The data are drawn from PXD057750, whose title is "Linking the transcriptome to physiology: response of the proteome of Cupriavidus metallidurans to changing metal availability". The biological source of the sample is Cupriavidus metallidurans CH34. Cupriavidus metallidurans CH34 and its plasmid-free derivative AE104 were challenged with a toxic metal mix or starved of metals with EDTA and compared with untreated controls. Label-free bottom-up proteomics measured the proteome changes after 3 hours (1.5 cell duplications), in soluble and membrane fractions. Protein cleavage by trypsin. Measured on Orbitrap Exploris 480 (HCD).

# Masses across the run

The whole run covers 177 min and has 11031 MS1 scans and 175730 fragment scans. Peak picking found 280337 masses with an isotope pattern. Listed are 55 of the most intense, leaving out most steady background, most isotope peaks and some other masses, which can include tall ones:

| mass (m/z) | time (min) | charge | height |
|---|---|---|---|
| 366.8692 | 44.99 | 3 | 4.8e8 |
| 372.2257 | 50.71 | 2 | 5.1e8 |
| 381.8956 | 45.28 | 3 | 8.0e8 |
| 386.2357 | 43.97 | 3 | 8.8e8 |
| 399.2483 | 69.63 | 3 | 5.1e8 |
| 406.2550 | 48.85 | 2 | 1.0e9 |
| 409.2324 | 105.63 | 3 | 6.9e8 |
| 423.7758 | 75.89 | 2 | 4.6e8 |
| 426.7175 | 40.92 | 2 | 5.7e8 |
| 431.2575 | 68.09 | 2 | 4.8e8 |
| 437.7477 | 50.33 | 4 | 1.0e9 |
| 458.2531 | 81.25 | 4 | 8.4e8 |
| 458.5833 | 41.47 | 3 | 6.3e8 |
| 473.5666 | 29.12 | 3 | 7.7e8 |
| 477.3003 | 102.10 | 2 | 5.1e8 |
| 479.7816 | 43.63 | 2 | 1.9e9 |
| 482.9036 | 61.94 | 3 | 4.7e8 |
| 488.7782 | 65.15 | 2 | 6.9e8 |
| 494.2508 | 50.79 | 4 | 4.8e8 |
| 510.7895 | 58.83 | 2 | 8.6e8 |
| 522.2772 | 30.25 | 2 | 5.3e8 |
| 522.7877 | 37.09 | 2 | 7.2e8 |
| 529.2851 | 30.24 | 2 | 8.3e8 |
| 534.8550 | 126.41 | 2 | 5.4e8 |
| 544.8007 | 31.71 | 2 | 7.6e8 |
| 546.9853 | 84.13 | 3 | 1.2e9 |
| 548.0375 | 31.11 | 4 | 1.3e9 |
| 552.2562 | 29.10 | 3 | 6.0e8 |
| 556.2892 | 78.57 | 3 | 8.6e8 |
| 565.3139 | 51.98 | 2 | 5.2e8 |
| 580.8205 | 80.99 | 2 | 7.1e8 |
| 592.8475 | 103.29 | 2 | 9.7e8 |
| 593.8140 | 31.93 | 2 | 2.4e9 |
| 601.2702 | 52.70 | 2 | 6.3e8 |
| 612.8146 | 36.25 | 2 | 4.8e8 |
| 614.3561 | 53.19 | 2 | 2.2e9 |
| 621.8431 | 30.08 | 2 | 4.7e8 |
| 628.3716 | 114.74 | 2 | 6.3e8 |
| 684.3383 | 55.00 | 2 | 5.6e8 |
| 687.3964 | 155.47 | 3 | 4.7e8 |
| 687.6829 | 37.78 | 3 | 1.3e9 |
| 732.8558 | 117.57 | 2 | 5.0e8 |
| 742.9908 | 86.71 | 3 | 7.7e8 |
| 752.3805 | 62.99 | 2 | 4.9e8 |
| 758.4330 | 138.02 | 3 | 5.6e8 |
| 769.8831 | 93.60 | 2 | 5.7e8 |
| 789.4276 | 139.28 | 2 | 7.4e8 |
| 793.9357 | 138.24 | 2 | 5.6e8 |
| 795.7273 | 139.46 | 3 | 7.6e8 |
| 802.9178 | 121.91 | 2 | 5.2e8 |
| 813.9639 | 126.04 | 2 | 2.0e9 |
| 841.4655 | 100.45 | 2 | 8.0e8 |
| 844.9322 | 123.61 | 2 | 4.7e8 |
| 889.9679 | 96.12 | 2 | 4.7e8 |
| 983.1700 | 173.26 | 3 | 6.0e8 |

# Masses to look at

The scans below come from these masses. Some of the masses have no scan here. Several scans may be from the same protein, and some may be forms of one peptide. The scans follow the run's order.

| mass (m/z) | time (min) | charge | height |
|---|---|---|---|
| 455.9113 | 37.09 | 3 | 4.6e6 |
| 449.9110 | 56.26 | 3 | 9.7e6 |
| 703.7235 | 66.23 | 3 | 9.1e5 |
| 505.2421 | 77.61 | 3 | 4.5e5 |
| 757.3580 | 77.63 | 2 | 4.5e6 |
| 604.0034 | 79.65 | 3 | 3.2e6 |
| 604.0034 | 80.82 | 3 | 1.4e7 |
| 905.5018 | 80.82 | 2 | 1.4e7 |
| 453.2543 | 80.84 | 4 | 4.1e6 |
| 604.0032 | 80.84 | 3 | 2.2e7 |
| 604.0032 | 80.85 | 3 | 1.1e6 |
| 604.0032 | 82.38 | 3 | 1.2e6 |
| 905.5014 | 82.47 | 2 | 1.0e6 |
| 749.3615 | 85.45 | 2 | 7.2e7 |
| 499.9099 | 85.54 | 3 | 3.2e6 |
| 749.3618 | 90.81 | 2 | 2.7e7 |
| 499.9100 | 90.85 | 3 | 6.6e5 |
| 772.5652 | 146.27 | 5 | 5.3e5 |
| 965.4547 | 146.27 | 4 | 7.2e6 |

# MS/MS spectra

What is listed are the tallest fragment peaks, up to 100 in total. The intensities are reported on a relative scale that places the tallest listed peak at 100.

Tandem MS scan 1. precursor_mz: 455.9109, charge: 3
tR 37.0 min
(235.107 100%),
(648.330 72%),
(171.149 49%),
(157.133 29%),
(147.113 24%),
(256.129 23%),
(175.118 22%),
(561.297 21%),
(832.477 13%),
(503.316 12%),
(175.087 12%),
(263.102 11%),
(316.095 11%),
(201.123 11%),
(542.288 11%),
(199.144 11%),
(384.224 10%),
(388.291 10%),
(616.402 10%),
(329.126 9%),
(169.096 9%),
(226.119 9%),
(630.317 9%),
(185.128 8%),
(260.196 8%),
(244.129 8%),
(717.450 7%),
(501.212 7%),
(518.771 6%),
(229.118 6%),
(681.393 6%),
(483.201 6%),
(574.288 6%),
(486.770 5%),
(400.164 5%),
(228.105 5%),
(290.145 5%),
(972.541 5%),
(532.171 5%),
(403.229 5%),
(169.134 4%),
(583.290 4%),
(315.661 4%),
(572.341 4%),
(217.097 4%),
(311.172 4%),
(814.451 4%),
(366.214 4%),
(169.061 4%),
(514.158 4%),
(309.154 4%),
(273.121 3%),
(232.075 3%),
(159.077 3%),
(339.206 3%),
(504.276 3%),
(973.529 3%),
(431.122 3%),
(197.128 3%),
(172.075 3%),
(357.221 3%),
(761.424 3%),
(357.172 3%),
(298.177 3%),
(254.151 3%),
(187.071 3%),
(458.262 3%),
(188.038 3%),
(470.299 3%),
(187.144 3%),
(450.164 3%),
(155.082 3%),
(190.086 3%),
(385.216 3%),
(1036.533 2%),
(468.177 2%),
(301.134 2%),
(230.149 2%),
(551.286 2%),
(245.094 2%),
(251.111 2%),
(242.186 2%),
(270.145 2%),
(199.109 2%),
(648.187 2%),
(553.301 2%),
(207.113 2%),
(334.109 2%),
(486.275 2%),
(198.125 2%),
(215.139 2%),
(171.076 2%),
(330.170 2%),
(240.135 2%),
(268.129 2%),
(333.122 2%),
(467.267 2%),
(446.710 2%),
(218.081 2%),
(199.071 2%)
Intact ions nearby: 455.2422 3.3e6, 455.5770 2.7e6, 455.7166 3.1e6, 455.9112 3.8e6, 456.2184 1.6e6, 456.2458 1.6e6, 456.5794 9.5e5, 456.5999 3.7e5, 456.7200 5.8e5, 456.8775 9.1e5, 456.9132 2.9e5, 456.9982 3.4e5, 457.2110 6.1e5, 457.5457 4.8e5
Labelled peaks: 147.11 is y1 +K; 260.20 is y2 +I; 388.29 is y3 +K; 503.32 is y4 +D; 616.40 is y5 +I; 717.45 is y6 +T; 832.48 is y7 +D; 1036.53 is y9 +GM(+15.99); 518.77 is y9++; 583.29 is y10++ +E; 199.14 is b2 +VV; 242.19 is y2-H2O; 972.54 is y9-CH4SO; 486.77 is y9-CH4SO++; 574.29 is y10-H2O++; 171.15 is a2; 316.10 is internal EGM(+15.99)-H2O; 334.11 is internal EGM(+15.99); 458.26 is internal TIDK; 470.30 is internal IDKI
Putative peptide: VVEGM(+15.99)DTIDKIK at M+2
How sure: 99%
Protein: Peptidyl-prolyl cis-trans isomerase (ppiA, Q1LPF7)

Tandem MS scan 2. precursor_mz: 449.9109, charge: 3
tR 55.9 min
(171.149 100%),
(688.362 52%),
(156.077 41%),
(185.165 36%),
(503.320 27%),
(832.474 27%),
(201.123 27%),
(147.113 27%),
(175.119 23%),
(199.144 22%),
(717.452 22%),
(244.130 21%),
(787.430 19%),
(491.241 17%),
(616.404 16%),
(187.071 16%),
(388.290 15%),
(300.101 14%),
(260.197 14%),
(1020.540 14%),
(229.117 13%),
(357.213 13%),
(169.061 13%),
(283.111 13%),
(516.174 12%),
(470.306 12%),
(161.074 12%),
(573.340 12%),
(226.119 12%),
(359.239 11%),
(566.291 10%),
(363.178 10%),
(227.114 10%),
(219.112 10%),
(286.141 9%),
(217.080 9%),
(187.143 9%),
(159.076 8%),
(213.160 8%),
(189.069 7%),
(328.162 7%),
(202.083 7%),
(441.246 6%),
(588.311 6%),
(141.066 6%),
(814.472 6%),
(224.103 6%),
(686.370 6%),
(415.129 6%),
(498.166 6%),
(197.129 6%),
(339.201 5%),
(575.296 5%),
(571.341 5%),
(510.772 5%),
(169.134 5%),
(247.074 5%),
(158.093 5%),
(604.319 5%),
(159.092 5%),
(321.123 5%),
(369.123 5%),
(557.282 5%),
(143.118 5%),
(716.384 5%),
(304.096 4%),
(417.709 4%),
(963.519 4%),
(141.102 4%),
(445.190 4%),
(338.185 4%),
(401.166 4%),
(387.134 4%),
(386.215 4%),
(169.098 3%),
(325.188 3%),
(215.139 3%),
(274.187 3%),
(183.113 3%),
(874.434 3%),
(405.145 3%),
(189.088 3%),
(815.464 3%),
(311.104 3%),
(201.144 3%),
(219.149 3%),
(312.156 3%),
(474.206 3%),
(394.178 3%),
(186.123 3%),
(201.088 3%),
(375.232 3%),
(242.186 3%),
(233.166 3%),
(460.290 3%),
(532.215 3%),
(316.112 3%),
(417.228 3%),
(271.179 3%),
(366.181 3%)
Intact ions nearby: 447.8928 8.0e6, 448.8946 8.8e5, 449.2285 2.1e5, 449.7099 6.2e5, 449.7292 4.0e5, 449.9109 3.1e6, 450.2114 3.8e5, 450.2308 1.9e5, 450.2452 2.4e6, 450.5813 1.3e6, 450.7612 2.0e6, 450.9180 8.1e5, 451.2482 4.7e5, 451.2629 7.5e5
Labelled peaks: 147.11 is y1 +K; 260.20 is y2 +I; 388.29 is y3 +K; 503.32 is y4 +D; 616.40 is y5 +I; 717.45 is y6 +T; 832.47 is y7 +D; 963.52 is y8 +M; 1020.54 is y9 +G; 510.77 is y9++; 575.30 is y10++ +E; 199.14 is b2 +VV; 242.19 is y2-H2O; 814.47 is y7-H2O; 566.29 is y10-H2O++; 171.15 is a2; 286.14 is internal VEG; 304.10 is internal GMD; 357.21 is internal IDK; 405.15 is internal GMDT; 445.19 is internal DTID
Putative peptide: VVEGMDTIDKIK
How sure: 99%
Protein: Peptidyl-prolyl cis-trans isomerase (ppiA, Q1LPF7)
Looks chimeric with: IVDVDALR [z=2] - 175.12 is y1; 213.16 is b2; 359.24 is y3; 573.34 is y5; 688.36 is y6; 787.43 is y7

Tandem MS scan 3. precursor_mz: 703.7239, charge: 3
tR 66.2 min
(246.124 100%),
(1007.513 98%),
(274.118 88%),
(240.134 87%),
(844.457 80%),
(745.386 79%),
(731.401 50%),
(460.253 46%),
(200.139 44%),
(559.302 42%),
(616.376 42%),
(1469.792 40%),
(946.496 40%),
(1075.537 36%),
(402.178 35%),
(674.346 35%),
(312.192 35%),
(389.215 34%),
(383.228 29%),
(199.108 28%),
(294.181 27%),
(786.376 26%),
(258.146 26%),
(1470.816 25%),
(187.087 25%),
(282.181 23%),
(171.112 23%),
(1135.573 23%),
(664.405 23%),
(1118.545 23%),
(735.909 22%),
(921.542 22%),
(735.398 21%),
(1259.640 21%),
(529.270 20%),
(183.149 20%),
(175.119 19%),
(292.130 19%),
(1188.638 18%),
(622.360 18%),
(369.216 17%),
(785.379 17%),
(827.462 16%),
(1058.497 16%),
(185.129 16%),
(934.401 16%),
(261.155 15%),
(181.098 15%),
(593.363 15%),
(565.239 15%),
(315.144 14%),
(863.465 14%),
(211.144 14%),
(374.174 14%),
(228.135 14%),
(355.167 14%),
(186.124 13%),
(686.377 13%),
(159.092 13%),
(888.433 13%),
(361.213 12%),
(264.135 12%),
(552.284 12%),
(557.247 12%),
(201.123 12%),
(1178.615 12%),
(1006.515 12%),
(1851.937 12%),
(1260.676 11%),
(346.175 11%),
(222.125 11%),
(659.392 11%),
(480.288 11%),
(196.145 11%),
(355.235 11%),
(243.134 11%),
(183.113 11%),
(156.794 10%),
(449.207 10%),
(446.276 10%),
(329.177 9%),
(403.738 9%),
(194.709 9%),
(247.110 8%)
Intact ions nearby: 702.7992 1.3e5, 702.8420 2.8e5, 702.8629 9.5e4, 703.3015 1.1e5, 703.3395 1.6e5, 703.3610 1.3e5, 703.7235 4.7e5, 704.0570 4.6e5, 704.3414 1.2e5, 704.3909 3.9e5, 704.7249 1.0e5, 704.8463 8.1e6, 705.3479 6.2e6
Labelled peaks: 261.16 is y2 +NK; 731.40 is y6; 946.50 is y8 +SQ; 1075.54 is y9 +E; 1188.64 is y10 +L; 1259.64 is y11 +A; 1469.79 is y13 +PI; 735.40 is y13++; 827.46 is y15++ +LA; 258.15 is b2 +EK; 369.22 is b7++; 921.54 is b9 +IA; 1058.50 is y9-NH3; 529.27 is y9-H2O++; 240.13 is b2-H2O; 622.36 is b6-H2O; 282.18 is internal LAP; 294.18 is internal PTL-H2O; 312.19 is internal PTL; 383.23 is internal PTLA; 593.36 is internal PTLAPI
Putative peptide: EKPTLAPIALESQNGLK(+58.01)NK
How sure: 70%
Protein: Peptidyl-prolyl cis-trans isomerase (ppiA, Q1LPF7), if the peptide is right

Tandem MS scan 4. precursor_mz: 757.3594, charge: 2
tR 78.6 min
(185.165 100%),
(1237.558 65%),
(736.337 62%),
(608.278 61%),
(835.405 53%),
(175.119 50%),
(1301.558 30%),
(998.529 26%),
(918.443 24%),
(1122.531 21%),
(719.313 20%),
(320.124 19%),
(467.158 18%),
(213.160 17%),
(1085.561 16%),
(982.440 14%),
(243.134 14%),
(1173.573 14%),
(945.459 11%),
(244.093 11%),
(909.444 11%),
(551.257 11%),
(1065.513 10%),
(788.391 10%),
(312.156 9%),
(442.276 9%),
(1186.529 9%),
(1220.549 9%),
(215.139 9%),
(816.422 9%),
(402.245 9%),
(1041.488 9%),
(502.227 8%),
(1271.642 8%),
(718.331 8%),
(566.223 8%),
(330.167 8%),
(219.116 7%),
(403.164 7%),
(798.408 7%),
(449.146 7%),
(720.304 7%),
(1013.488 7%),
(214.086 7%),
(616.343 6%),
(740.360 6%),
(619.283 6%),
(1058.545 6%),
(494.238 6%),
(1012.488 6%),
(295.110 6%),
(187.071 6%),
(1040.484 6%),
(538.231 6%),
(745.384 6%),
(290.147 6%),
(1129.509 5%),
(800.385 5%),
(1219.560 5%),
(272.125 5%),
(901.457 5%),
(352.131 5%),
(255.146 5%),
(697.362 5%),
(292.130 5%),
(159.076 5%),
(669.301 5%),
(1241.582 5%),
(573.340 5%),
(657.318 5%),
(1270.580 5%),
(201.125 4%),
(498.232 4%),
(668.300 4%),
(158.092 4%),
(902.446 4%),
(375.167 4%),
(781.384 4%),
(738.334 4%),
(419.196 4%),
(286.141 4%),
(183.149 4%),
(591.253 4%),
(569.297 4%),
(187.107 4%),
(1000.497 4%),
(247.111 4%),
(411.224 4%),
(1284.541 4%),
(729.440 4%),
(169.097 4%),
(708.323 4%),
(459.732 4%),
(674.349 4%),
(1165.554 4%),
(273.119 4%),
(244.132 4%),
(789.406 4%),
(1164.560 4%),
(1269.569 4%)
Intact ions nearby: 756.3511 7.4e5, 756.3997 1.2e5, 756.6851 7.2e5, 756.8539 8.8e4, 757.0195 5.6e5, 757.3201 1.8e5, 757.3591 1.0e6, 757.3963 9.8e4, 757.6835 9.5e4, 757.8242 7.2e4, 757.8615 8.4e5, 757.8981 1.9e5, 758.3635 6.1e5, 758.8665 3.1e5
Labelled peaks: 175.12 is y1 +R; 290.15 is y2 +D; 494.24 is y4 +GF; 551.26 is y5 +G; 608.28 is y6 +G; 736.34 is y7 +Q; 835.41 is y8 +V; 982.44 is y9 +M(+15.99); 1129.51 is y10 +F; 1186.53 is y11 +G; 1301.56 is y12 +N(+0.98); 213.16 is b2 +VI; 158.09 is y1-NH3; 273.12 is y2-NH3; 591.25 is y6-NH3; 718.33 is y7-H2O; 719.31 is y7-NH3; 918.44 is y9-CH4SO; 1065.51 is y10-CH4SO; 1122.53 is y11-CH4SO; 1237.56 is y12-CH4SO; 1284.54 is y12-NH3; 185.17 is a2; 219.12 is internal M(+15.99)V-CO; 247.11 is internal M(+15.99)V; 286.14 is internal IN(+0.98)G; 295.11 is internal FM(+15.99); 320.12 is internal N(+0.98)GF; 352.13 is internal GFM(+15.99); 375.17 is internal M(+15.99)VQ; 467.16 is internal N(+0.98)GFM(+15.99)
Putative peptide: VIN(+0.98)GFM(+15.99)VQGGGFDR
How sure: 99%
Protein: Peptidyl-prolyl cis-trans isomerase (ppiA, Q1LPF7)

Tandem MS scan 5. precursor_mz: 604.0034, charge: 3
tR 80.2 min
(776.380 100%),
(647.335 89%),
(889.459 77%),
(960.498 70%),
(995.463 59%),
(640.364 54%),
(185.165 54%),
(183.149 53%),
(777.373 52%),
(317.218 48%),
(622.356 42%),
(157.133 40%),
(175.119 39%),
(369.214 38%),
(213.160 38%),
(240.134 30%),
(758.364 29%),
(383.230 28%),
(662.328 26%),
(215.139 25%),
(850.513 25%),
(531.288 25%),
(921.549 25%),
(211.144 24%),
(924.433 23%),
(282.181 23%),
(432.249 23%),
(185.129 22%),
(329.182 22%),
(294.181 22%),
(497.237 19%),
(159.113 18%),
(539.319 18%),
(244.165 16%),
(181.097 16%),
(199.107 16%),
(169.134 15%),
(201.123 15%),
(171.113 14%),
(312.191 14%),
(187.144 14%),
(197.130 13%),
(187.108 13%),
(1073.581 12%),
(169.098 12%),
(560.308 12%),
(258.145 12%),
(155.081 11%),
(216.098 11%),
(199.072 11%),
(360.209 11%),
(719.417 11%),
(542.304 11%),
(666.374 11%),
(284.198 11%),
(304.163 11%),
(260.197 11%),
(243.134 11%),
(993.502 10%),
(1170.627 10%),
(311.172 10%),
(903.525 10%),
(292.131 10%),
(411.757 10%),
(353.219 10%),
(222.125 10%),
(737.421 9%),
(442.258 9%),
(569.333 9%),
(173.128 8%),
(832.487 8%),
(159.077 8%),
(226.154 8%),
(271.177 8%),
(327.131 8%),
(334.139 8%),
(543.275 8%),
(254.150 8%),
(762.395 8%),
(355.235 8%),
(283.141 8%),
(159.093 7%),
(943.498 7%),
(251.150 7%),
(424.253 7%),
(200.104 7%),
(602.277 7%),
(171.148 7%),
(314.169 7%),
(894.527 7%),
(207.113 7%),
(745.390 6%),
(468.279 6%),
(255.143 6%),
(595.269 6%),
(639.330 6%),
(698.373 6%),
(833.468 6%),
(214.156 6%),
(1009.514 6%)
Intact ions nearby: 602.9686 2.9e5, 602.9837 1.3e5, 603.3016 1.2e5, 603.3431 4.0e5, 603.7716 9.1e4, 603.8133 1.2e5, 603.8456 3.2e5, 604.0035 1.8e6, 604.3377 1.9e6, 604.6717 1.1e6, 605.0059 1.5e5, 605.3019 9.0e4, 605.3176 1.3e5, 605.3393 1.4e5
Labelled peaks: 260.20 is y2 +LK; 317.22 is y3 +G; 159.11 is y3++; 432.25 is y4 +N(+0.98); 560.31 is y5 +Q; 647.34 is y6 +S; 776.38 is y7 +E; 889.46 is y8 +L; 960.50 is y9 +A; 1073.58 is y10 +I; 1170.63 is y11 +P; 258.15 is b2 +EK; 569.33 is b5 +PTL; 640.36 is b6 +A; 737.42 is b7 +P; 369.21 is b7++; 850.51 is b8 +I; 921.55 is b9 +A; 543.28 is y5-NH3; 758.36 is y7-H2O; 240.13 is b2-H2O; 169.10 is b3-H2O++; 622.36 is b6-H2O; 719.42 is b7-H2O; 360.21 is b7-H2O++; 832.49 is b8-H2O; 833.47 is b8-NH3; 903.53 is b9-H2O; 157.13 is internal LA-CO; 171.11 is internal GL; 181.10 is internal PT-H2O; 183.15 is internal PI-CO; 185.13 is internal LA; 187.14 is internal TL-CO; 197.13 is internal TL-H2O; 199.11 is internal PT; 211.14 is internal PI; 215.14 is internal TL; 216.10 is internal SQ; 226.15 is internal KP; 243.13 is internal LE; 282.18 is internal LAP; 294.18 is internal PTL-H2O; 312.19 is internal PTL; 314.17 is internal ALE; 353.22 is internal APIA; 383.23 is internal PTLA
Putative peptide: EKPTLAPIALESQN(+0.98)GLK
How sure: 99%
Protein: Peptidyl-prolyl cis-trans isomerase (ppiA, Q1LPF7)

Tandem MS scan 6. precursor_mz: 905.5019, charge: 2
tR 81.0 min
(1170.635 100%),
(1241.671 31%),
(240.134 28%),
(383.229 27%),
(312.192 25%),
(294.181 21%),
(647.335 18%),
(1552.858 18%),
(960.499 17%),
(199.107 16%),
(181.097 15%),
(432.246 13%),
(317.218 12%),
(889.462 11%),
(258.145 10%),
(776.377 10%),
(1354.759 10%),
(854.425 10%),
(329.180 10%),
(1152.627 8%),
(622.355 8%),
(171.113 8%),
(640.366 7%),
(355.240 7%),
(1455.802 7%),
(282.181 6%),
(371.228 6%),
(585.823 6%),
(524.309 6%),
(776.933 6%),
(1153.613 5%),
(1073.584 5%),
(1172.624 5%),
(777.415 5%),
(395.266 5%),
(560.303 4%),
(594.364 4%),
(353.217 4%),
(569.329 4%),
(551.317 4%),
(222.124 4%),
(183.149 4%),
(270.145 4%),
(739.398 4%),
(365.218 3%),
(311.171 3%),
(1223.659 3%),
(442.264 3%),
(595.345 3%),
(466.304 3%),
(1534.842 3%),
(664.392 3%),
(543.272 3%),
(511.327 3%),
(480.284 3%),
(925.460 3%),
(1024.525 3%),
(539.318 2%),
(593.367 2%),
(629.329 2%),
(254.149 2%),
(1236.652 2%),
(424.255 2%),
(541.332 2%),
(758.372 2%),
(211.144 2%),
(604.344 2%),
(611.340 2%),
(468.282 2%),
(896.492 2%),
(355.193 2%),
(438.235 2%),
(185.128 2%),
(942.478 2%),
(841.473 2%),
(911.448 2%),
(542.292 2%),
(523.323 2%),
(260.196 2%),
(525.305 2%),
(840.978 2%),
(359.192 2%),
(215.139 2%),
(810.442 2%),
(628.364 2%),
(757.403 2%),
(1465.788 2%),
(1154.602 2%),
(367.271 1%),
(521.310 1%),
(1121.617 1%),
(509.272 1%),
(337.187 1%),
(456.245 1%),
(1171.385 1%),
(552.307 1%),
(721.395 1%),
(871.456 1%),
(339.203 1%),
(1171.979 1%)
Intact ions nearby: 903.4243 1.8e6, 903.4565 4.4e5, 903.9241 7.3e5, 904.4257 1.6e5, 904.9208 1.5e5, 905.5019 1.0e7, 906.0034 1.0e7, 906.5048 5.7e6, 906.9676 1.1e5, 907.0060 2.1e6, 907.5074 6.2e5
Same neutral mass as scan 5, at another charge. Recurring here: scan 5's y4, y5, y6, y7, y8, y9, y10 and y11.
Labelled peaks: 260.20 is y2 +LK; 317.22 is y3 +G; 432.25 is y4 +N(+0.98); 560.30 is y5 +Q; 647.34 is y6 +S; 776.38 is y7 +E; 889.46 is y8 +L; 960.50 is y9 +A; 1073.58 is y10 +I; 1170.64 is y11 +P; 585.82 is y11++; 1241.67 is y12 +A; 1354.76 is y13 +L; 1455.80 is y14 +T; 1552.86 is y15 +P; 776.93 is y15++; 840.98 is y16++ +K; 258.15 is b2 +EK; 456.25 is b4 +PT; 569.33 is b5 +L; 640.37 is b6 +A; 543.27 is y5-NH3; 629.33 is y6-H2O; 758.37 is y7-H2O; 871.46 is y8-H2O; 1152.63 is y11-H2O; 1153.61 is y11-NH3; 1223.66 is y12-H2O; 1534.84 is y15-H2O; 240.13 is b2-H2O; 337.19 is b3-H2O; 438.24 is b4-H2O; 551.32 is b5-H2O; 552.31 is b5-NH3; 622.36 is b6-H2O; 541.33 is a5; 896.49 is prec-H2O++; 171.11 is internal GL; 181.10 is internal PT-H2O; 183.15 is internal PI-CO; 185.13 is internal LA; 199.11 is internal PT; 211.14 is internal PI; 215.14 is internal TL; 282.18 is internal LAP; 294.18 is internal PTL-H2O; 312.19 is internal PTL; 353.22 is internal APIA; 383.23 is internal PTLA; 395.27 is internal LAPI; 480.28 is internal PTLAP; 524.31 is internal PIALE; 593.37 is internal PTLAPI; 611.34 is internal PIALES; 841.47 is y16++ M+1
Putative peptide: EKPTLAPIALESQN(+0.98)GLK
How sure: 99%
Protein: Peptidyl-prolyl cis-trans isomerase (ppiA, Q1LPF7)

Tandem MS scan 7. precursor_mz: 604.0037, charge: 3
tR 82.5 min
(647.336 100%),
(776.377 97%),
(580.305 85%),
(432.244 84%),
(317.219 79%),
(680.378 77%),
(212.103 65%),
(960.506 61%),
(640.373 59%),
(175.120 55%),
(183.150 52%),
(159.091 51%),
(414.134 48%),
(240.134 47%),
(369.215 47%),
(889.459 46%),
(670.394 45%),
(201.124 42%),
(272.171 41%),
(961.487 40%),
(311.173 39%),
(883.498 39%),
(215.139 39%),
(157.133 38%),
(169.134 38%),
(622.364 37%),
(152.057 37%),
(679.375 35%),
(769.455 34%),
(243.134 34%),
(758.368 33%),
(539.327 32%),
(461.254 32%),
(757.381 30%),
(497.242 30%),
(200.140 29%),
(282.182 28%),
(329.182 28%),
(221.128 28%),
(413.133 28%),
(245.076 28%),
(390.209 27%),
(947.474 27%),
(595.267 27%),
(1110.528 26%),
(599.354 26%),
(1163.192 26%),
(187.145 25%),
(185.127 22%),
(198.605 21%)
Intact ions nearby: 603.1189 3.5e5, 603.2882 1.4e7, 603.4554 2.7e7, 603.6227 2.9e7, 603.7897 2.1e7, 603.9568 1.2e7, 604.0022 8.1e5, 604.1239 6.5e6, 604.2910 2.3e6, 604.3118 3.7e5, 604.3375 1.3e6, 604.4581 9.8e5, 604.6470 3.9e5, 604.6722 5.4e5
The same neutral mass as scan 6, at another charge, but 2 min later. Shared peaks include that scan's b6, y3, y4, y6, y7, y8 and y9.
Labelled peaks: 317.22 is y3 +GLK; 432.24 is y4 +N(+0.98); 647.34 is y6 +SQ; 776.38 is y7 +E; 889.46 is y8 +L; 960.51 is y9 +A; 640.37 is b6; 369.22 is b7++ +P; 758.37 is y7-H2O; 240.13 is b2-H2O; 622.36 is b6-H2O; 282.18 is internal LAP
Putative peptide: EKPTLAPIALESQN(+0.98)GLK
How sure: 99%
Protein: Peptidyl-prolyl cis-trans isomerase (ppiA, Q1LPF7)

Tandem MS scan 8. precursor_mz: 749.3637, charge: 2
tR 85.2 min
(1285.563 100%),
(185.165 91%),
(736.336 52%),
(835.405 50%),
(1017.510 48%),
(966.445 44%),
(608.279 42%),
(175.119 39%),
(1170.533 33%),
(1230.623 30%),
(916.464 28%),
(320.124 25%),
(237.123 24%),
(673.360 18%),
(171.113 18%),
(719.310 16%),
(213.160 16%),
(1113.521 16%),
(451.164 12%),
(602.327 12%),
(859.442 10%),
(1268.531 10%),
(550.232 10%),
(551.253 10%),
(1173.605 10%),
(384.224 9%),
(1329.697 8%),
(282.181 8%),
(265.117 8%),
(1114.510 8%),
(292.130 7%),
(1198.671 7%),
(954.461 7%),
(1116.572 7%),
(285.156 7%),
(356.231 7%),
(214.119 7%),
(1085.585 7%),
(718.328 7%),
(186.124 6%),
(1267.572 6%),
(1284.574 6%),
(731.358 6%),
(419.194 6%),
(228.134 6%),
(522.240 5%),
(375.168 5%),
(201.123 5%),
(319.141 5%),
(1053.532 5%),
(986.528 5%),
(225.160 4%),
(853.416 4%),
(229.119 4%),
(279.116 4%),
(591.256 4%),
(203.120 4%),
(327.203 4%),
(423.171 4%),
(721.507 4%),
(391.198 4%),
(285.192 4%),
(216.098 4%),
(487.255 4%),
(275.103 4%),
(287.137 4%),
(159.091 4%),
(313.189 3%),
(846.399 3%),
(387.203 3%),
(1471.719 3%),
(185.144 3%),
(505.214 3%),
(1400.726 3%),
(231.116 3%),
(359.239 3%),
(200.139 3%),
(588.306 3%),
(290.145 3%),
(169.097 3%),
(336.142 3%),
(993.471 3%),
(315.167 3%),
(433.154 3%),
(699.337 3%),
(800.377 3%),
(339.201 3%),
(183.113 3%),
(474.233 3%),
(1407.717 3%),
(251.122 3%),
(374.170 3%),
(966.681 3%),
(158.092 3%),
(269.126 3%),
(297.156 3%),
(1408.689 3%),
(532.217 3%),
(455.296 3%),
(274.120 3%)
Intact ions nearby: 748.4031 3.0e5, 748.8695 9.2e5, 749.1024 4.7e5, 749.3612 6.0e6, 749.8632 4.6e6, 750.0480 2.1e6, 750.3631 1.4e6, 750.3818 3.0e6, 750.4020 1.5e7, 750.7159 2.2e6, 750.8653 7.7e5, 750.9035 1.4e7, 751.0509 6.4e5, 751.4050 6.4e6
Compared with scan 4, this peptide measures about 15.99 Da lighter. Shared peaks include that scan's b2, y1, y2, y5, y6, y7 and y8. Moved by the same mass: scan 4's y9 to 966.45, y10 to 1113.52, y11 to 1170.53, y12 to 1285.56.
Labelled peaks: 175.12 is y1 +R; 290.15 is y2 +D; 551.25 is y5 +GGF; 608.28 is y6 +G; 736.34 is y7 +Q; 835.41 is y8 +V; 966.45 is y9 +M; 1113.52 is y10 +F; 1170.53 is y11 +G; 1285.56 is y12 +N(+0.98); 213.16 is b2 +VI; 158.09 is y1-NH3; 591.26 is y6-NH3; 718.33 is y7-H2O; 719.31 is y7-NH3; 1268.53 is y12-NH3; 185.17 is a2; 200.14 is internal VQ-CO; 201.12 is internal IN(+0.98)-CO; 203.12 is internal MV-CO; 228.13 is internal VQ; 229.12 is internal IN(+0.98); 231.12 is internal MV; 251.12 is internal FM-CO; 279.12 is internal FM; 285.16 is internal VQG; 319.14 is internal GGGF; 320.12 is internal N(+0.98)GF; 451.16 is internal N(+0.98)GFM
Putative peptide: VIN(+0.98)GFMVQGGGFDR
How sure: 85%
Other possibilities: VINGFMVQGGGFDR at M+1 10%
Protein: Peptidyl-prolyl cis-trans isomerase (ppiA, Q1LPF7)

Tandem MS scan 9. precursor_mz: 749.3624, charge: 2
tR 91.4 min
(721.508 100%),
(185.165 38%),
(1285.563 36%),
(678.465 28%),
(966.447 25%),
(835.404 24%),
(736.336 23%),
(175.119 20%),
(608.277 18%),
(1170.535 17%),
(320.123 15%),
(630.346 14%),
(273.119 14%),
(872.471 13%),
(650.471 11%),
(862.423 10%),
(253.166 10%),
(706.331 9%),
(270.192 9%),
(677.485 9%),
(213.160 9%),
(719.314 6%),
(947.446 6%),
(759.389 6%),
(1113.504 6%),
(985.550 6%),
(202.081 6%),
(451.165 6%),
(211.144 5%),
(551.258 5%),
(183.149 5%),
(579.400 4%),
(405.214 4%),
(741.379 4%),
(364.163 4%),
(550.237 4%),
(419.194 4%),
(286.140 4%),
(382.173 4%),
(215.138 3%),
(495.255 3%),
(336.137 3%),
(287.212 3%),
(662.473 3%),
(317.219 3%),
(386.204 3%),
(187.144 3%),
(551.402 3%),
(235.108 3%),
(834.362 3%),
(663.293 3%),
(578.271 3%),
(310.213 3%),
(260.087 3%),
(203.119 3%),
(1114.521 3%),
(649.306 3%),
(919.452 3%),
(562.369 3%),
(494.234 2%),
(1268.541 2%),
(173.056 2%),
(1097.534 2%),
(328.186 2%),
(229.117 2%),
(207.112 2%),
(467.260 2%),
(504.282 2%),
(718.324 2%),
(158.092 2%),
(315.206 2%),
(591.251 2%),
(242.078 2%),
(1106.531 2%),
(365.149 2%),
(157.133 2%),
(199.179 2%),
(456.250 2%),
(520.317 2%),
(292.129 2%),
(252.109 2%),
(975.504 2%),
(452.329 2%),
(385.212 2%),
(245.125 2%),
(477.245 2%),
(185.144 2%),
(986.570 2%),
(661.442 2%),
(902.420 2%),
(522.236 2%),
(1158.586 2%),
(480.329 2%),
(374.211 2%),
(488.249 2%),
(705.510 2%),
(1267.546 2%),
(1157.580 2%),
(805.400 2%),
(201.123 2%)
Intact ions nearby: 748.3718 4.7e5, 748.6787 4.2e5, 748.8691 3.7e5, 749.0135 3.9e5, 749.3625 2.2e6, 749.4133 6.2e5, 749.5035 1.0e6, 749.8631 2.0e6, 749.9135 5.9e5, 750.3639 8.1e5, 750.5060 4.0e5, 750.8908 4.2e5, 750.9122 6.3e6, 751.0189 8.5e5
The same precursor as scan 8, but 6 min later. Recurring here: scan 8's y5, y6, y7, y8, y9, y10, y11 and y12.
Labelled peaks: 175.12 is y1 +R; 494.23 is y4 +GFD; 551.26 is y5 +G; 608.28 is y6 +G; 736.34 is y7 +Q; 835.40 is y8 +V; 966.45 is y9 +M; 1113.50 is y10 +F; 1170.54 is y11 +G; 1285.56 is y12 +N(+0.98); 213.16 is b2 +VI; 328.19 is b3 +N(+0.98); 385.21 is b4 +G; 158.09 is y1-NH3; 273.12 is y2-NH3; 591.25 is y6-NH3; 718.32 is y7-H2O; 719.31 is y7-NH3; 1267.55 is y12-H2O; 1268.54 is y12-NH3; 185.17 is a2; 286.14 is internal IN(+0.98)G; 320.12 is internal N(+0.98)GF; 336.14 is internal GFM; 451.17 is internal N(+0.98)GFM
Putative peptide: VIN(+0.98)GFMVQGGGFDR
How sure: 99%
Protein: Peptidyl-prolyl cis-trans isomerase (ppiA, Q1LPF7)

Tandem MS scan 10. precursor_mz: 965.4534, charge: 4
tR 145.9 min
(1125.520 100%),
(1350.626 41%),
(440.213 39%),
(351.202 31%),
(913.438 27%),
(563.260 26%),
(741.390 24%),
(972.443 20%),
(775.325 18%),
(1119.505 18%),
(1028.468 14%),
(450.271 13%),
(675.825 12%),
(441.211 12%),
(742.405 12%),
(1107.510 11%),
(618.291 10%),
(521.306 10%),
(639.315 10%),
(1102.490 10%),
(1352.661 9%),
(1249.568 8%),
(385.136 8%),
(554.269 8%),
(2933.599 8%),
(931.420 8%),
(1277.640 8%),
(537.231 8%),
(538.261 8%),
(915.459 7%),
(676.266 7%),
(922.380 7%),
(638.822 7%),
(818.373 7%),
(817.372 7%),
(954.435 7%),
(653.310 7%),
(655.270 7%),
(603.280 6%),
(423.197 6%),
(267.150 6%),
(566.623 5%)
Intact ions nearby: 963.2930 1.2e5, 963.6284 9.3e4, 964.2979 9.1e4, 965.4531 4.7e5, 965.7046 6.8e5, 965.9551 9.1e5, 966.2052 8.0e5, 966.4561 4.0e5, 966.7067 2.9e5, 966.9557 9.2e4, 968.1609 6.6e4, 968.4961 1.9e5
Labelled peaks: 351.20 is y3 +FGK; 450.27 is y4 +V; 521.31 is y5 +A; 741.39 is y7 +GY; 913.44 is y9 +GN(+0.98); 1028.47 is y10 +D; 1125.52 is y11 +P; 563.26 is y11++; 1350.63 is y13 +PQ; 675.83 is y13++; 972.44 is b10; 1119.51 is b11 +F; 1107.51 is y11-H2O; 618.29 is y12-H2O++; 655.27 is b7-NH3; 954.44 is b10-H2O; 1102.49 is b11-NH3; 385.14 is internal PDGN(+0.98); 440.21 is internal PNLD; 603.28 is internal PNLDY
Putative peptide: TSNPNSATAQFFVNVVDNPNLDYPQPDGN(+0.98)GYAVFGK
How sure: 85%
Protein: Peptidyl-prolyl cis-trans isomerase (ppiA, Q1LPF7)

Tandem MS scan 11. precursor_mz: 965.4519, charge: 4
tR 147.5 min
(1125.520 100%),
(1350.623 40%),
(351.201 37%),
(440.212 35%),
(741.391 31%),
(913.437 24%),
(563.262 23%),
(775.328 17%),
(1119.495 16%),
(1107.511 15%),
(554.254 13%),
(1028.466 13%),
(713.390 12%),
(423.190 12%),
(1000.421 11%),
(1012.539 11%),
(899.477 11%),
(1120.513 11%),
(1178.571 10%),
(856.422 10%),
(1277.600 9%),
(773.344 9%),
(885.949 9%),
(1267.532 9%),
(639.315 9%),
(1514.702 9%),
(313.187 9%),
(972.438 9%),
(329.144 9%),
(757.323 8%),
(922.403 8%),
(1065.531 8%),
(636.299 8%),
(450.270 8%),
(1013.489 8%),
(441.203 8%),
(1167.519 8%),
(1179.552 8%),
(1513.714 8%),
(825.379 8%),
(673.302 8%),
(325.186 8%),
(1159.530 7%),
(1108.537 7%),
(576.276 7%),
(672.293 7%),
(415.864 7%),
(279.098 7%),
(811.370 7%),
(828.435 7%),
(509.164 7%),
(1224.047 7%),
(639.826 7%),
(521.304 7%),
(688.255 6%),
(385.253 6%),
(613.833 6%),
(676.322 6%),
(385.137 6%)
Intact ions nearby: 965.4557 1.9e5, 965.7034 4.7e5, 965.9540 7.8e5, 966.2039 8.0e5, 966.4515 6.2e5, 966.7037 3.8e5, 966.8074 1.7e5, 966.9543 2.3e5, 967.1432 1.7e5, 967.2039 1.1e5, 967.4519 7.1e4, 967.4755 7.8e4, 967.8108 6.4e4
The same precursor as scan 10, but 2 min later. The peaks in common include scan 10's y4, y5, y7, y9, y10, y11, y11++ and y13.
Labelled peaks: 351.20 is y3 +FGK; 450.27 is y4 +V; 521.30 is y5 +A; 741.39 is y7 +GY; 856.42 is y8 +N(+0.98); 913.44 is y9 +G; 1028.47 is y10 +D; 1125.52 is y11 +P; 563.26 is y11++; 1350.62 is y13 +PQ; 672.29 is b7; 773.34 is b8 +T; 972.44 is b10 +AQ; 1119.50 is b11 +F; 1107.51 is y11-H2O; 554.25 is y11-H2O++; 279.10 is internal DY; 313.19 is internal VNV; 325.19 is internal PNL; 329.14 is internal VDN; 385.14 is internal PDGN(+0.98); 440.21 is internal PNLD
Putative peptide: TSNPNSATAQFFVNVVDNPNLDYPQPDGN(+0.98)GYAVFGK
How sure: 90%
Protein: Peptidyl-prolyl cis-trans isomerase (ppiA, Q1LPF7)

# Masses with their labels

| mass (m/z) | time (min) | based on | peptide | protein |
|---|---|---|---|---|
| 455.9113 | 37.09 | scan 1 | VVEGM(+15.99)DTIDKIK at M+2 | ppiA |
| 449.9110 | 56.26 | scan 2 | VVEGMDTIDKIK | ppiA |
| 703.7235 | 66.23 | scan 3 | EKPTLAPIALESQNGLK(+58.01)NK (uncertain) | ppiA, if the peptide is right |
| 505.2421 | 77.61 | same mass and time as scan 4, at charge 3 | VIN(+0.98)GFM(+15.99)VQGGGFDR | ppiA |
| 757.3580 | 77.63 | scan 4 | VIN(+0.98)GFM(+15.99)VQGGGFDR | ppiA |
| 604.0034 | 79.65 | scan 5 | EKPTLAPIALESQN(+0.98)GLK | ppiA |
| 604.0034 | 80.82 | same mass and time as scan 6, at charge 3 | EKPTLAPIALESQN(+0.98)GLK | ppiA |
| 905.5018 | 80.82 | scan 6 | EKPTLAPIALESQN(+0.98)GLK | ppiA |
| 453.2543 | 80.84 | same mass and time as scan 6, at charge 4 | EKPTLAPIALESQN(+0.98)GLK | ppiA |
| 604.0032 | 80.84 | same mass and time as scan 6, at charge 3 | EKPTLAPIALESQN(+0.98)GLK | ppiA |
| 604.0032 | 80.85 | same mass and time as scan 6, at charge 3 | EKPTLAPIALESQN(+0.98)GLK | ppiA |
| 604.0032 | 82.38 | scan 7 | EKPTLAPIALESQN(+0.98)GLK | ppiA |
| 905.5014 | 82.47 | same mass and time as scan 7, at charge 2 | EKPTLAPIALESQN(+0.98)GLK | ppiA |
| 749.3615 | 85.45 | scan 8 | VIN(+0.98)GFMVQGGGFDR | ppiA |
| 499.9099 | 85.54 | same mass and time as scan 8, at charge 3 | VIN(+0.98)GFMVQGGGFDR | ppiA |
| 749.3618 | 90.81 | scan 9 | VIN(+0.98)GFMVQGGGFDR | ppiA |
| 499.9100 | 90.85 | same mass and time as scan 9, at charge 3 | VIN(+0.98)GFMVQGGGFDR | ppiA |
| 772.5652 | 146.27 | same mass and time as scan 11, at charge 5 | TSNPNSATAQFFVNVVDNPNLDYPQPDGN(+0.98)GYAVFGK | ppiA |
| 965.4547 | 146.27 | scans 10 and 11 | TSNPNSATAQFFVNVVDNPNLDYPQPDGN(+0.98)GYAVFGK | ppiA |

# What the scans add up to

- Scans 1, 2, 4, 5, 6, 7, 8, 9, 10 and 11: 4 peptides of Peptidyl-prolyl cis-trans isomerase (ppiA, Q1LPF7). These scans cover residues 83-96, 100-116 and 127-174 of its 202 residues. Scan 3 may belong here too.